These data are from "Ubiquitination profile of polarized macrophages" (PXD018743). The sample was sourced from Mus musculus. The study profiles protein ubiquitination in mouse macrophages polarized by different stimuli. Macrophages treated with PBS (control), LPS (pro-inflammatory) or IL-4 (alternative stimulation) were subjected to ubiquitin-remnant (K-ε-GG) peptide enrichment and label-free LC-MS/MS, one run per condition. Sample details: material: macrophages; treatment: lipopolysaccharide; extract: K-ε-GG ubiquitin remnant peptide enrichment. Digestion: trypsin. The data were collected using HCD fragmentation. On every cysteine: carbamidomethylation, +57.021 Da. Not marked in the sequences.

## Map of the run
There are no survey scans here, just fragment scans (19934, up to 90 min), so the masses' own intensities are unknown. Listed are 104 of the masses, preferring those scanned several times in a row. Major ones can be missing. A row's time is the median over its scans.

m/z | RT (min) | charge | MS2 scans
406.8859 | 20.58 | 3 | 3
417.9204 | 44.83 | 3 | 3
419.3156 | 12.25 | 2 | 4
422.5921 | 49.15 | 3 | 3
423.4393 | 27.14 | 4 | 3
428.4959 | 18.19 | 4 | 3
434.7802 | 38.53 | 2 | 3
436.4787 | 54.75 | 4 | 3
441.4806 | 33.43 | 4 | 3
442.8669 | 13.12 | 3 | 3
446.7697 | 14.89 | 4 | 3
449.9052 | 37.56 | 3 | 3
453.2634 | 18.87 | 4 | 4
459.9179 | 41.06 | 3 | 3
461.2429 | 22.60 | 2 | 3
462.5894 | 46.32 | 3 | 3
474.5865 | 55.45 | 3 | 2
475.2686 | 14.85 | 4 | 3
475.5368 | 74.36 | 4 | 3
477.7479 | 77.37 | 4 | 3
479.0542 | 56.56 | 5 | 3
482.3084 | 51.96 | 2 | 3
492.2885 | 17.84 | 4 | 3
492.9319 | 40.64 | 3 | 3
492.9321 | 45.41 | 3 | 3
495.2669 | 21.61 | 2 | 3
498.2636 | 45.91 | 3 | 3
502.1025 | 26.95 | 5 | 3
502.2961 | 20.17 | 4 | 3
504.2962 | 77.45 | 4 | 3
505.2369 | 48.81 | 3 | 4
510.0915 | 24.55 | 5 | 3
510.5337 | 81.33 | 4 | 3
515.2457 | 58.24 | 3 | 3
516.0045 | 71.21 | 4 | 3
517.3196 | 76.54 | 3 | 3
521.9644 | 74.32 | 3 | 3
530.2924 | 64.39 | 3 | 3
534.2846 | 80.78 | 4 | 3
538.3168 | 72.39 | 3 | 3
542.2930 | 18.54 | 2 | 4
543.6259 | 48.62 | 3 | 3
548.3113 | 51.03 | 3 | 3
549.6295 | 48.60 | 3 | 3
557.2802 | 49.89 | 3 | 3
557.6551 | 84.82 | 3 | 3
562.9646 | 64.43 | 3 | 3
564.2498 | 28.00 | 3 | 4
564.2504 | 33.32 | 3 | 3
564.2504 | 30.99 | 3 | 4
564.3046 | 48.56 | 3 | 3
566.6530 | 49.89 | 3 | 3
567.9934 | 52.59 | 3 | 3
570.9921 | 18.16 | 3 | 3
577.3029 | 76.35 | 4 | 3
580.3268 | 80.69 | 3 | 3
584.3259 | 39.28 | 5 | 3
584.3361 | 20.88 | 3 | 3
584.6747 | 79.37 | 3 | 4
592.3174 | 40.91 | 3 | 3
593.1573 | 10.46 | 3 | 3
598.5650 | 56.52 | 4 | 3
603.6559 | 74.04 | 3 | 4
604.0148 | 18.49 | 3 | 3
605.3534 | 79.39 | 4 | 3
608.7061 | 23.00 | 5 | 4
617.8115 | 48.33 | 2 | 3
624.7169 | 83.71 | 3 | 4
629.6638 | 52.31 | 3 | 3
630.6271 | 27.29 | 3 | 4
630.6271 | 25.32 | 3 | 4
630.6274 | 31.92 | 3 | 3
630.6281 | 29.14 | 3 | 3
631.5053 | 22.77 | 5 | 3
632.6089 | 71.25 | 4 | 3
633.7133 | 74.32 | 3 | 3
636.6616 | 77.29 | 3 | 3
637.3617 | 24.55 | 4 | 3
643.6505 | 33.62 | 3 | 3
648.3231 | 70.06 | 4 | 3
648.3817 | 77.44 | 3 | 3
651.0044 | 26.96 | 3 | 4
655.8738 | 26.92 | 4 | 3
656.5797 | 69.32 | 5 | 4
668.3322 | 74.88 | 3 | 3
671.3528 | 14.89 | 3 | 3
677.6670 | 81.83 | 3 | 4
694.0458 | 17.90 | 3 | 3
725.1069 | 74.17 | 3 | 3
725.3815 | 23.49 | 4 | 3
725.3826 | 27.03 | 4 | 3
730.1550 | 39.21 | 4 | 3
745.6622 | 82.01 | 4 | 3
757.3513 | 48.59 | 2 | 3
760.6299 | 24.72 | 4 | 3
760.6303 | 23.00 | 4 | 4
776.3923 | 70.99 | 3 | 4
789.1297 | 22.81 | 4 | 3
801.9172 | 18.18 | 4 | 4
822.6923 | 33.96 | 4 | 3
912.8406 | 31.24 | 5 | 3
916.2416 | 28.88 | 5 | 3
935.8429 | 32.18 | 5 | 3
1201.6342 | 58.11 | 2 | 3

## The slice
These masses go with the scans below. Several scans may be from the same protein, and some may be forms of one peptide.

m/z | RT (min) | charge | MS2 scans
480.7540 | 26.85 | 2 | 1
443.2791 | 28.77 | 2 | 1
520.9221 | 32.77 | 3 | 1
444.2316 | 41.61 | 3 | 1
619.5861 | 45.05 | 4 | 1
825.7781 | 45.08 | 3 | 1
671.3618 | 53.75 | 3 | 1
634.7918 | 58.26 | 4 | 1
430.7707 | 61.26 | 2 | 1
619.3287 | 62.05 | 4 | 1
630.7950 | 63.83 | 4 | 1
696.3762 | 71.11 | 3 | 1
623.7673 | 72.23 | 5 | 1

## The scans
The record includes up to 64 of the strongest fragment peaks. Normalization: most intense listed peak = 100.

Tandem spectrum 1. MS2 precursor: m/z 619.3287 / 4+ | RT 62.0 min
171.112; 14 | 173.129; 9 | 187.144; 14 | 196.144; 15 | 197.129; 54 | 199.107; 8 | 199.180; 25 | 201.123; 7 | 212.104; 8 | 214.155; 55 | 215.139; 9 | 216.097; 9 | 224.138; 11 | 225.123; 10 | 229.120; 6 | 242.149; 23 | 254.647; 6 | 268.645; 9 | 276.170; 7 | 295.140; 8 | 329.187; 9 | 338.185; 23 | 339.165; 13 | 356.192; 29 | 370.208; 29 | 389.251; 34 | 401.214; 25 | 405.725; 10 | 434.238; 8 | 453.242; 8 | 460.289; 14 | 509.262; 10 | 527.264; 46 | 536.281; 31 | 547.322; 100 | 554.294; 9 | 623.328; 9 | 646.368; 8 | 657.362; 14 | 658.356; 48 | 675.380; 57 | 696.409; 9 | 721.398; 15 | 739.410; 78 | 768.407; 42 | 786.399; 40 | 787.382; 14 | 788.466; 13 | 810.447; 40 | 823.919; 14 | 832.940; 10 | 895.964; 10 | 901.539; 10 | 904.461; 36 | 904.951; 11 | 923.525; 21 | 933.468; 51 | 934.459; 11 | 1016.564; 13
Fragment assignments: {"389.251": "y2 +K[GG]K", "460.289": "y3 +A", "547.322": "y4 +S", "675.380": "y5 +Q", "788.466": "y6 +L", "901.539": "y7 +L", "1016.564": "y8 +D", "646.368": "y10 2+ +FK", "768.407": "y12 2+ +ED", "904.461": "y15 2+ +GSQ", "242.149": "b2 +QI", "356.192": "b3 +N", "453.242": "b4 +P", "554.294": "b5 +T", "787.382": "b14 2+", "657.362": "y5-H2O", "658.356": "y5-NH3", "329.187": "y5-H2O 2+", "823.919": "y13-NH3 2+", "224.138": "b2-H2O", "225.123": "b2-NH3", "338.185": "b3-H2O", "339.165": "b3-NH3", "536.281": "b5-H2O", "214.155": "a2", "171.112": "internal-LG", "187.144": "internal-TL-CO", "197.129": "internal-TL-H2O", "199.107": "internal-PT", "201.123": "internal-DL-CO", "212.104": "internal-NP", "215.139": "internal-TL", "216.097": "internal-SQ", "229.120": "internal-DL", "276.170": "internal-FK", "401.214": "internal-SAK[GG]"}
Rank 1: QINPTLGSQEDFKDLLQSAK[GG]K
Confidence: 99%
Protein: Amino acid transporter heavy chain SLC3A2 (Slc3a2, P10852)
Looks chimeric with: IHVCLYFIAPTGHSLK, charge 3, m/z 619.33; its peaks: y7 739.410, b6 786.399, y8 810.447, y9 923.525, b7 933.468

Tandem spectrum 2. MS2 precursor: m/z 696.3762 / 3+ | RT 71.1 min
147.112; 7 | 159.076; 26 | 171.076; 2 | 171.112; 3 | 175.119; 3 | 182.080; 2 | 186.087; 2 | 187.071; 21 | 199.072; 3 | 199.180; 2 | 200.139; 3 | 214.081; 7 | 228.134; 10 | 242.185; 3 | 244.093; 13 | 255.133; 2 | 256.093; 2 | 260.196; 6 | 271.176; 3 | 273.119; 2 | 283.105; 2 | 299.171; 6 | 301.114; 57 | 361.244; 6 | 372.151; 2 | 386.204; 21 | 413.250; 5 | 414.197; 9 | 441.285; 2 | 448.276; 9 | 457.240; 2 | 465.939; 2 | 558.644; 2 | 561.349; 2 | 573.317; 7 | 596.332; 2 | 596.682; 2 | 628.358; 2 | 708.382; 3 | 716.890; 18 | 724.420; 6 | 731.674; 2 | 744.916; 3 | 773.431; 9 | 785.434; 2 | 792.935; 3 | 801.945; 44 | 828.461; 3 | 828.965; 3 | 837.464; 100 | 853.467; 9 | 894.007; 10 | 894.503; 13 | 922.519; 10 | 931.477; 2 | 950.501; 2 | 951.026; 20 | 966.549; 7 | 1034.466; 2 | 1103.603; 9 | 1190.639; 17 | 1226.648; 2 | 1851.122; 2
Fragment assignments: {"147.112": "y1 +K", "260.196": "y2 +L", "361.244": "y3 +T", "448.276": "y4 +S", "724.420": "y6 +YL", "853.467": "y7 +E", "966.549": "y8 +L", "1103.603": "y9 +H", "1190.639": "y10 +S", "716.890": "y11 2+ +K[GG]", "773.431": "y12 2+ +L", "801.945": "y13 2+ +G", "837.464": "y14 2+ +A", "894.007": "y15 2+ +I", "922.519": "y16 2+ +G", "951.026": "y17 2+ +G", "187.071": "b2 +DA", "244.093": "b3 +G", "301.114": "b4 +G", "414.197": "b5 +I", "242.185": "y2-H2O", "708.382": "y11-NH3 2+", "792.935": "y13-H2O 2+", "828.461": "y14-H2O 2+", "283.105": "b4-H2O", "159.076": "a2", "273.119": "a4", "386.204": "a5", "171.112": "internal-GI", "186.087": "internal-AGG", "228.134": "internal-GGI", "299.171": "internal-AGGI", "413.250": "internal-GLK[GG]", "828.965": "y14-H2O 2+ 13C", "894.503": "y15 2+ 13C"}
Rank 1: DAGGIAGLK[GG]SHLEYLSTLK
Confidence: 99%
Protein: Amino acid transporter heavy chain SLC3A2 (Slc3a2, P10852)

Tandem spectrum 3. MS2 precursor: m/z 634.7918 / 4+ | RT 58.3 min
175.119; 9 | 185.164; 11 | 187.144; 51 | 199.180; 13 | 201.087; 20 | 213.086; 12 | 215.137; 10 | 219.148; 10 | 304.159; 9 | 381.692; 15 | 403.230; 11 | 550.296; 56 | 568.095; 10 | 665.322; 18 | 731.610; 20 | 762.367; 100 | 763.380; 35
Fragment assignments: {"175.119": "y1 +R", "304.159": "y2 +E", "403.230": "y3 +V", "550.296": "y4 +F", "665.322": "y5 +D", "762.367": "y6 +P", "381.692": "y6 2+", "201.087": "b2 +AE", "213.086": "internal-DP"}
Rank 1: AEFVWHK[GG]LSADNM[Oxidation]DPDFVER
Confidence: 90%
Protein: Sorting nexin-4 (Snx4, Q91YJ2)

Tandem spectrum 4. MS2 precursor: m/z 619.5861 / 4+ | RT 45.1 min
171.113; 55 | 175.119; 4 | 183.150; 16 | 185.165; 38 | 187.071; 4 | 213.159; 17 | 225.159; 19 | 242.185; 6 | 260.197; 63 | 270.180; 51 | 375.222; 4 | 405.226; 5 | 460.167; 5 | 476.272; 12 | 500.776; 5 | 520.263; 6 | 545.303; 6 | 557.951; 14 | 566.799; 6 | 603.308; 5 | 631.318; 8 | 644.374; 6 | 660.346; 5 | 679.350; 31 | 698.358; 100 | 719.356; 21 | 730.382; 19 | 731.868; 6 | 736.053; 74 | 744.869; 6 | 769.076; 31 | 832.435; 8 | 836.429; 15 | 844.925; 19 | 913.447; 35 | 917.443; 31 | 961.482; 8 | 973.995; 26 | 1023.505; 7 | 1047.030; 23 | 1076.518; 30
Fragment assignments: {"260.197": "y2 +LK", "375.222": "y3 +D", "476.272": "y4 +T", "719.356": "y6 +NE", "832.435": "y7 +I", "961.482": "y8 +E", "1076.518": "y9 +D", "844.925": "y13 2+", "913.447": "y14 2+ +H", "679.350": "y16 3+ +PI", "1047.030": "y17 2+ +G", "698.358": "y17 3+", "736.053": "y18 3+ +L", "769.076": "y19 3+ +V", "171.113": "b2 +GL", "270.180": "b3 +V", "242.185": "a3", "185.165": "internal-LV-CO", "213.159": "internal-LV", "405.226": "internal-GPIH", "460.167": "internal-NETD"}
Rank 1: GLVLGPIHK[GG]NQKDEINETDLK
Confidence: 75%
Lower-ranked matches: GLVLGPIHKNQK[GG]DEINETDLK (confidence 25%)
Protein: Amino acid transporter heavy chain SLC3A2 (Slc3a2, P10852)

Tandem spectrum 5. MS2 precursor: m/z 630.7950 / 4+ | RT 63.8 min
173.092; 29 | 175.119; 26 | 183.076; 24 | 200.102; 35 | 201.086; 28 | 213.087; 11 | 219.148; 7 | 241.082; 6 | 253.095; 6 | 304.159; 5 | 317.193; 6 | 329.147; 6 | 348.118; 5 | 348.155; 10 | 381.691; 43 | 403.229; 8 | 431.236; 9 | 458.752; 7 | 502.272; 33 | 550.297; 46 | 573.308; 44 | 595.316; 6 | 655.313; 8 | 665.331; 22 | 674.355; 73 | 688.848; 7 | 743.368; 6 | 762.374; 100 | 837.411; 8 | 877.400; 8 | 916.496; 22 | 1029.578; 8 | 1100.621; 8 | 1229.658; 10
Against scan 3, the neutral mass is about 15.99 Da lighter. Recurring here: scan 3's b2, y1, y2, y3, y4, y6 and y6 2+.
Fragment assignments: {"175.119": "y1 +R", "304.159": "y2 +E", "403.229": "y3 +V", "550.297": "y4 +F", "762.374": "y6 +PD", "381.691": "y6 2+", "877.400": "y7 +D", "201.086": "b2 +AE", "348.155": "b3 +F", "183.076": "b2-H2O", "173.092": "a2", "213.087": "internal-DP"}
Rank 1: AEFVWHK[GG]LSADNMDPDFVER
Confidence: 90%
Protein: Sorting nexin-4 (Snx4, Q91YJ2)

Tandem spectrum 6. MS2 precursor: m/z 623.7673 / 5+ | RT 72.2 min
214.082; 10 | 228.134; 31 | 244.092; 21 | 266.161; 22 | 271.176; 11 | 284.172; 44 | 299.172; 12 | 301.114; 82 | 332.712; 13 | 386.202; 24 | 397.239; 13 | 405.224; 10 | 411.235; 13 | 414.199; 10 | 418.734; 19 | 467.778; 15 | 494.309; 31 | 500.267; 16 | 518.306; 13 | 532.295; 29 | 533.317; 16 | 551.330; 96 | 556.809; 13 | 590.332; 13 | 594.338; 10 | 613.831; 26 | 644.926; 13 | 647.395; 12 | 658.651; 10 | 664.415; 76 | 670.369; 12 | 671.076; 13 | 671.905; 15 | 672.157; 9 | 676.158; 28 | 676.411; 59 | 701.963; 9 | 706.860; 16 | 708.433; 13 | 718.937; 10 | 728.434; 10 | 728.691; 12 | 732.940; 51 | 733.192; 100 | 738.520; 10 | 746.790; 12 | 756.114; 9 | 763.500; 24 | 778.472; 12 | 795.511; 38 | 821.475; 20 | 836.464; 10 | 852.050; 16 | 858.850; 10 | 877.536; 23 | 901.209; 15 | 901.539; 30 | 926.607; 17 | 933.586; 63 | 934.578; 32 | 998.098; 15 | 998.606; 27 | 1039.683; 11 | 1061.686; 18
Compared with scan 2, the neutral mass is about 1027.69 Da heavier. Shared peaks include that scan's b3, b4 and b5.
Fragment assignments: {"284.172": "y2 +HK", "494.309": "y4 +PI", "551.330": "y5 +G", "664.415": "y6 +L", "332.712": "y6 2+", "933.586": "y9 +GLV", "1061.686": "y10 +K", "644.926": "y12 2+ +KV", "795.511": "y15 2+ +STL", "852.050": "y16 2+ +L", "998.098": "y18 2+ +EY", "877.536": "y24 3+", "901.209": "y25 3+ +A", "244.092": "b3 +DAG", "301.114": "b4 +G", "414.199": "b5 +I", "706.860": "b14 2+", "266.161": "y2-H2O", "647.395": "y6-NH3", "386.202": "a5", "228.134": "internal-GGI", "299.172": "internal-AGGI", "405.224": "internal-GPIH", "901.539": "y25 3+ 13C", "998.606": "y18 2+ 13C"}
Rank 1: DAGGIAGLKSHLEYLSTLKVKGLVLGPIHK
Confidence: 90%
Protein: Amino acid transporter heavy chain SLC3A2 (Slc3a2, P10852)

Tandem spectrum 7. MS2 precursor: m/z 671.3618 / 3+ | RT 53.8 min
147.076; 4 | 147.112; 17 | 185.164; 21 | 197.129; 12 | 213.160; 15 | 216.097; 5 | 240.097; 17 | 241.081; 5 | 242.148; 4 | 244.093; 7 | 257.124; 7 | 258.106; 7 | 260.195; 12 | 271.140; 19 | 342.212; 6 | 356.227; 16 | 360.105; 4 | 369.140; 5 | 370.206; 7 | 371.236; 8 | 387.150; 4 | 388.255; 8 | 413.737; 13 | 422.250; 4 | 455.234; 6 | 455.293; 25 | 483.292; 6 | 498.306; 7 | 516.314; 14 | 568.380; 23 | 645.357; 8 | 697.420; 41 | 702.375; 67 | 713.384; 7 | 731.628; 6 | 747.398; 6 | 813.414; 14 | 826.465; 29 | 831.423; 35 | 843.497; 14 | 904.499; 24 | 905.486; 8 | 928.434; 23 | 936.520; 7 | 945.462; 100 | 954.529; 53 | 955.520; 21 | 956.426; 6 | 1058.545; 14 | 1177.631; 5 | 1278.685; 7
Fragment assignments: {"147.112": "y1 +K", "260.195": "y2 +L", "388.255": "y3 +Q", "516.314": "y4 +Q", "645.357": "y5 +E", "702.375": "y6 +G", "831.423": "y7 +E", "945.462": "y8 +N", "1058.545": "y9 +I", "356.227": "b2 +IK[GG]", "455.293": "b3 +V", "568.380": "b4 +L", "697.420": "b5 +E", "826.465": "b6 +E", "413.737": "b6 2+", "954.529": "b7 +Q", "498.306": "y4-H2O", "813.414": "y7-H2O", "928.434": "y8-NH3", "936.520": "b7-H2O", "185.164": "internal-VL-CO", "213.160": "internal-VL", "216.097": "internal-NE-CO", "240.097": "internal-EQ-H2O", "242.148": "internal-QI", "244.093": "internal-NE", "257.124": "internal-QQ", "258.106": "internal-EQ", "342.212": "internal-K[GG]V", "369.140": "internal-EEQ-H2O", "370.206": "internal-QQL", "387.150": "internal-EEQ"}
Rank 1: IK[GG]VLEEQINEGEQQLK
Confidence: 99%
Protein: Sorting nexin-4 (Snx4, Q91YJ2)

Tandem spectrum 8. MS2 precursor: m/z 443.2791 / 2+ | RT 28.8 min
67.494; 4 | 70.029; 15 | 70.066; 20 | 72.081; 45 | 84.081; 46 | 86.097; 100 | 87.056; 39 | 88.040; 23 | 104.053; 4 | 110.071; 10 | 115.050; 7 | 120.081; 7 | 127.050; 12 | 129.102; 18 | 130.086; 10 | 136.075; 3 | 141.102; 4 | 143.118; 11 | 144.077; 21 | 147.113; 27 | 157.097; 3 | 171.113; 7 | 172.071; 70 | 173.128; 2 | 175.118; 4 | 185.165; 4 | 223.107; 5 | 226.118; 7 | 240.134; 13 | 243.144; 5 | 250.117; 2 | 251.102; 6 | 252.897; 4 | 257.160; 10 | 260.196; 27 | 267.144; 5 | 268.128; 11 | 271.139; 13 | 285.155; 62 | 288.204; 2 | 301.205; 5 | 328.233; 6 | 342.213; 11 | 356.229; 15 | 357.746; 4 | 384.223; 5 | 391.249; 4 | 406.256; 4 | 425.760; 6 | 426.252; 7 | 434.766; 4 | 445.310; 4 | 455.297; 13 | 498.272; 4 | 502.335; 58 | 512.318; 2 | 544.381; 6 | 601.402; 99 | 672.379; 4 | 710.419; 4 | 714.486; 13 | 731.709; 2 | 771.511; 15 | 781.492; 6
Fragment assignments: {"147.113": "y1 +K", "260.196": "y2 +I", "502.335": "y3 +K[GG]", "601.402": "y4 +V", "301.205": "y4 2+", "714.486": "y5 +L", "357.746": "y5 2+", "771.511": "y6 +G", "172.071": "b2 +NG", "285.155": "b3 +L", "384.223": "b4 +V", "129.102": "y1-H2O", "130.086": "y1-NH3", "267.144": "b3-H2O", "268.128": "b3-NH3", "87.056": "a1", "144.077": "a2", "257.160": "a3", "356.229": "a4", "434.766": "parent-NH3 2+", "143.118": "internal-GL-CO", "171.113": "internal-GL", "342.213": "internal-VK[GG]", "455.297": "internal-LVK[GG]", "512.318": "internal-GLVK[GG]", "72.081": "Imm-V", "84.081": "Imm-K-NH3", "86.097": "Imm-L/I"}
Rank 1: NGLVK[GG]IK
Confidence: 99%
Protein: Amino acid transporter heavy chain SLC3A2 (Slc3a2, P10852)

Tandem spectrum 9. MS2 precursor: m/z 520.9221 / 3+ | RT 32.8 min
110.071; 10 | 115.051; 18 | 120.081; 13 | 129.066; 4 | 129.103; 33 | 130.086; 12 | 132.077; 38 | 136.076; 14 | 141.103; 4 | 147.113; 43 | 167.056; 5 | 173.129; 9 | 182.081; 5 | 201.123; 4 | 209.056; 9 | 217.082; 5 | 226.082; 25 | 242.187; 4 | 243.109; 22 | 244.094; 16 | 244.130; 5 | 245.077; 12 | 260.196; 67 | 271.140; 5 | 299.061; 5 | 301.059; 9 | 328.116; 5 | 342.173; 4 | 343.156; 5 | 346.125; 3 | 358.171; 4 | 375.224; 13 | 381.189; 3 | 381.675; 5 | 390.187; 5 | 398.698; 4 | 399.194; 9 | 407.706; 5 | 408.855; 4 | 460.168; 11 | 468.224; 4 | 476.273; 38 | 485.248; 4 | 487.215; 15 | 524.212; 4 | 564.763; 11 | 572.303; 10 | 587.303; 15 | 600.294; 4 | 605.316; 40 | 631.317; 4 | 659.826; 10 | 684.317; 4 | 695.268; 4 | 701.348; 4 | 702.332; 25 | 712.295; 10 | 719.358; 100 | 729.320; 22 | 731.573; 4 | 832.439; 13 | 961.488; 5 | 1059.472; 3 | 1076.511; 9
Fragment assignments: {"147.113": "y1 +K", "260.196": "y2 +L", "375.224": "y3 +D", "476.273": "y4 +T", "605.316": "y5 +E", "719.358": "y6 +N", "832.439": "y7 +I", "961.488": "y8 +E", "1076.511": "y9 +D", "659.826": "y10 2+ +K[GG]", "243.109": "b2 +NQ", "485.248": "b3 +K[GG]", "729.320": "b5 +DE", "129.103": "y1-H2O", "130.086": "y1-NH3", "242.187": "y2-H2O", "587.303": "y5-H2O", "701.348": "y6-H2O", "702.332": "y6-NH3", "1059.472": "y9-NH3", "226.082": "b2-NH3", "468.224": "b3-NH3", "712.295": "b5-NH3", "217.082": "internal-TD", "244.094": "internal-NE", "245.077": "internal-DE", "328.116": "internal-ETD-H2O", "346.125": "internal-ETD", "358.171": "internal-K[GG]D", "460.168": "internal-NETD", "487.215": "internal-K[GG]DE"}
Rank 1: NQK[GG]DEINETDLK
Confidence: 99%
Protein: Amino acid transporter heavy chain SLC3A2 (Slc3a2, P10852)

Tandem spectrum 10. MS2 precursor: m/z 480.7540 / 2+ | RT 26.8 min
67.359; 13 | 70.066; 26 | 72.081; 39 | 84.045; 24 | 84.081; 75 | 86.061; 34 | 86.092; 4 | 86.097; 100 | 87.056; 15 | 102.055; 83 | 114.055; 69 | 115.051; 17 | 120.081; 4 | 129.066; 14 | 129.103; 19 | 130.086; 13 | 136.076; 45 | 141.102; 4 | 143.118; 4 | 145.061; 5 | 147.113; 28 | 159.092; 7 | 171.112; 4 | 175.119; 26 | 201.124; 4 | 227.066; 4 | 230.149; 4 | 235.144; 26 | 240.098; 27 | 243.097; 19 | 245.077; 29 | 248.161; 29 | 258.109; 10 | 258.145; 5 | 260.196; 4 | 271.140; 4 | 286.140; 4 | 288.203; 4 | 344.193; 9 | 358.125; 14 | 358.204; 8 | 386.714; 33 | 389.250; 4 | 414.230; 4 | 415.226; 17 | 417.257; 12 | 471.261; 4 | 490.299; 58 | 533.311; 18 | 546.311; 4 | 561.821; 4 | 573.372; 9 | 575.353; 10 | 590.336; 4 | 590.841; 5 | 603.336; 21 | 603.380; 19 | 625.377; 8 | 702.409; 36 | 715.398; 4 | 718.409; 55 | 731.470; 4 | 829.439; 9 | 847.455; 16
Fragment assignments: {"147.113": "y1 +K", "248.161": "y2 +T", "490.299": "y3 +K[GG]", "603.380": "y4 +I", "718.409": "y5 +D", "847.455": "y6 +E", "114.055": "b1 +[Acetyl]-A", "243.097": "b2 +E", "358.125": "b3 +D", "129.103": "y1-H2O", "130.086": "y1-NH3", "230.149": "y2-H2O", "829.439": "y6-H2O", "415.226": "y6-H2O 2+", "86.061": "a1", "84.045": "Imm-E-H2O", "84.081": "Imm-K-NH3", "86.097": "Imm-L/I", "102.055": "Imm-E"}
Rank 1: [Acetyl]-AEDIK[GG]TK
Confidence: 99%
Protein: Cytochrome c oxidase subunit 6B1 (Cox6b1, P56391)

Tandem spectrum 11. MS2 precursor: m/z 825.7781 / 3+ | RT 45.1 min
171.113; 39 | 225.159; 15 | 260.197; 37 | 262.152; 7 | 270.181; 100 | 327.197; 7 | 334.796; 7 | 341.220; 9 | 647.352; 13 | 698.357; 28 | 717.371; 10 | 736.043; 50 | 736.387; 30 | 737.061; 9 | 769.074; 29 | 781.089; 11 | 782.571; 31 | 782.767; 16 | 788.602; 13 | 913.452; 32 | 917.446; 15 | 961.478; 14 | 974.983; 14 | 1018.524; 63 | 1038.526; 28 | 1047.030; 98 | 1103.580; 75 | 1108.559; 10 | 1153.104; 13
Fragment assignments: {"260.197": "y2 +LK", "961.478": "y8", "913.452": "y14 2+", "1018.524": "y16 2+ +PI", "1047.030": "y17 2+ +G", "1103.580": "y18 2+ +L", "1153.104": "y19 2+ +V", "769.074": "y19 3+", "171.113": "b2 +GL", "270.181": "b3 +V", "1108.559": "b19 2+", "1038.526": "y17-NH3 2+"}
Rank 1: GLVLGPIHK[GG]NQKDEINETDLK
Confidence: 65%
Lower-ranked matches: GLVLGPIHKNQK[GG]DEINETDLK (confidence 25%)
Protein: Amino acid transporter heavy chain SLC3A2 (Slc3a2, P10852)

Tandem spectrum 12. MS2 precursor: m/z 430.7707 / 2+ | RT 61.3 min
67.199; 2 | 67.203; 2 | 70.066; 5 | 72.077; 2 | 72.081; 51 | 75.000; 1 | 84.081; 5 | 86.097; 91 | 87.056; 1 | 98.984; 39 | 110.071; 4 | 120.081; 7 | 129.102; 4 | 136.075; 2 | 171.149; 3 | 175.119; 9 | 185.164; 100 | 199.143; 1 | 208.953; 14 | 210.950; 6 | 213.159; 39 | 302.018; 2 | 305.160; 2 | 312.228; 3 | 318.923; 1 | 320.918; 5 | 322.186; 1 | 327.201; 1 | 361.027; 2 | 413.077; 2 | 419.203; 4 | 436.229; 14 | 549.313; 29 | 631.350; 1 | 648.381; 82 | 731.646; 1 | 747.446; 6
Fragment assignments: {"175.119": "y1 +R", "322.186": "y2 +F", "436.229": "y3 +N", "549.313": "y4 +L", "648.381": "y5 +V", "747.446": "y6 +V", "213.159": "b2 +LV", "312.228": "b3 +V", "305.160": "y2-NH3", "419.203": "y3-NH3", "631.350": "y5-NH3", "185.164": "a2", "171.149": "internal-VV-CO", "199.143": "internal-VV", "327.201": "internal-VLN", "72.081": "Imm-V", "86.097": "Imm-L/I", "87.056": "Imm-N", "120.081": "Imm-F"}
Rank 1: LVVLNFR
Confidence: 99%
Protein: Amino acid transporter heavy chain SLC3A2 (Slc3a2, P10852)

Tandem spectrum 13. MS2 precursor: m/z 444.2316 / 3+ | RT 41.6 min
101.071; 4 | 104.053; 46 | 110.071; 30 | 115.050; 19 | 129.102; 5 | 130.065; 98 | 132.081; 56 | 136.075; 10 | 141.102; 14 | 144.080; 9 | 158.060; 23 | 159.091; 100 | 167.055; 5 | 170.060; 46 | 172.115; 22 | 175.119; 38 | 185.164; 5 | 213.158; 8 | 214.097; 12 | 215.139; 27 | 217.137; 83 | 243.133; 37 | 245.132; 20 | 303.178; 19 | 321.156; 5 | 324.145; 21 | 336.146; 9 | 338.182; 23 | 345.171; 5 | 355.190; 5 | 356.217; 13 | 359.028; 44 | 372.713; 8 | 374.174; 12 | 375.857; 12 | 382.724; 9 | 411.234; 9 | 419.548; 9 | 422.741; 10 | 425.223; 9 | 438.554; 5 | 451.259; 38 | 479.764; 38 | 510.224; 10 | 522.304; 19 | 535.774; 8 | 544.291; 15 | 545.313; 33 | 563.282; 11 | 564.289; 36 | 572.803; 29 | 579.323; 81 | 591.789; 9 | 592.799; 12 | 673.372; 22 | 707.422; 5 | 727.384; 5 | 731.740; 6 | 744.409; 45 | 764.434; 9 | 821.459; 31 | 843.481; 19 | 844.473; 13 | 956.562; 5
Fragment assignments: {"175.119": "y1 +R", "338.182": "y2 +Y", "522.304": "y4 +AL", "579.323": "y5 +G", "821.459": "y6 +K[GG]", "411.234": "y6 2+", "479.764": "y7 2+ +H", "572.803": "y8 2+ +W", "510.224": "b3 +WWH", "321.156": "y2-NH3", "564.289": "y8-NH3 2+", "345.171": "a2", "438.554": "parent-NH3 3+", "110.071": "Imm-H", "136.075": "Imm-Y", "159.091": "Imm-W"}
Rank 1: WWHK[GG]GALYR
Confidence: 99%
Protein: Amino acid transporter heavy chain SLC3A2 (Slc3a2, P10852)

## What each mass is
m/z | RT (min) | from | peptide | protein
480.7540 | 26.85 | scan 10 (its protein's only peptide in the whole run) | [Acetyl]-AEDIK[GG]TK | Cox6b1 (rests on one peptide)
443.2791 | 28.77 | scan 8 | NGLVK[GG]IK | Slc3a2
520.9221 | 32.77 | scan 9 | NQK[GG]DEINETDLK | Slc3a2
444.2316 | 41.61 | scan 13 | WWHK[GG]GALYR | Slc3a2
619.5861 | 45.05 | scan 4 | GLVLGPIHK[GG]NQKDEINETDLK (site uncertain) | Slc3a2
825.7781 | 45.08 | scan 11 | GLVLGPIHK[GG]NQKDEINETDLK (site uncertain) | Slc3a2
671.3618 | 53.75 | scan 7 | IK[GG]VLEEQINEGEQQLK | Snx4
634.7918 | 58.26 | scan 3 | AEFVWHK[GG]LSADNM[Oxidation]DPDFVER | Snx4
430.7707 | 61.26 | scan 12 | LVVLNFR | Slc3a2
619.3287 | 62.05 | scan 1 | QINPTLGSQEDFKDLLQSAK[GG]K | Slc3a2
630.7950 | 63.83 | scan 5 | AEFVWHK[GG]LSADNMDPDFVER | Snx4
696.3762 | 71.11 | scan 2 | DAGGIAGLK[GG]SHLEYLSTLK | Slc3a2
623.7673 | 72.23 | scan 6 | DAGGIAGLKSHLEYLSTLKVKGLVLGPIHK | Slc3a2

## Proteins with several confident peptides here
- Scans 1, 2, 4, 6, 8, 9, 11, 12 and 13: 8 peptides of Amino acid transporter heavy chain SLC3A2 (Slc3a2, P10852). These scans cover residues 36-42, 111-119, 130-192 and 457-463 of its 526 residues.
- Scans 3, 5 and 7: 2 peptides of Sorting nexin-4 (Snx4, Q91YJ2). These scans cover residues 134-153 and 375-390 of its 450 residues.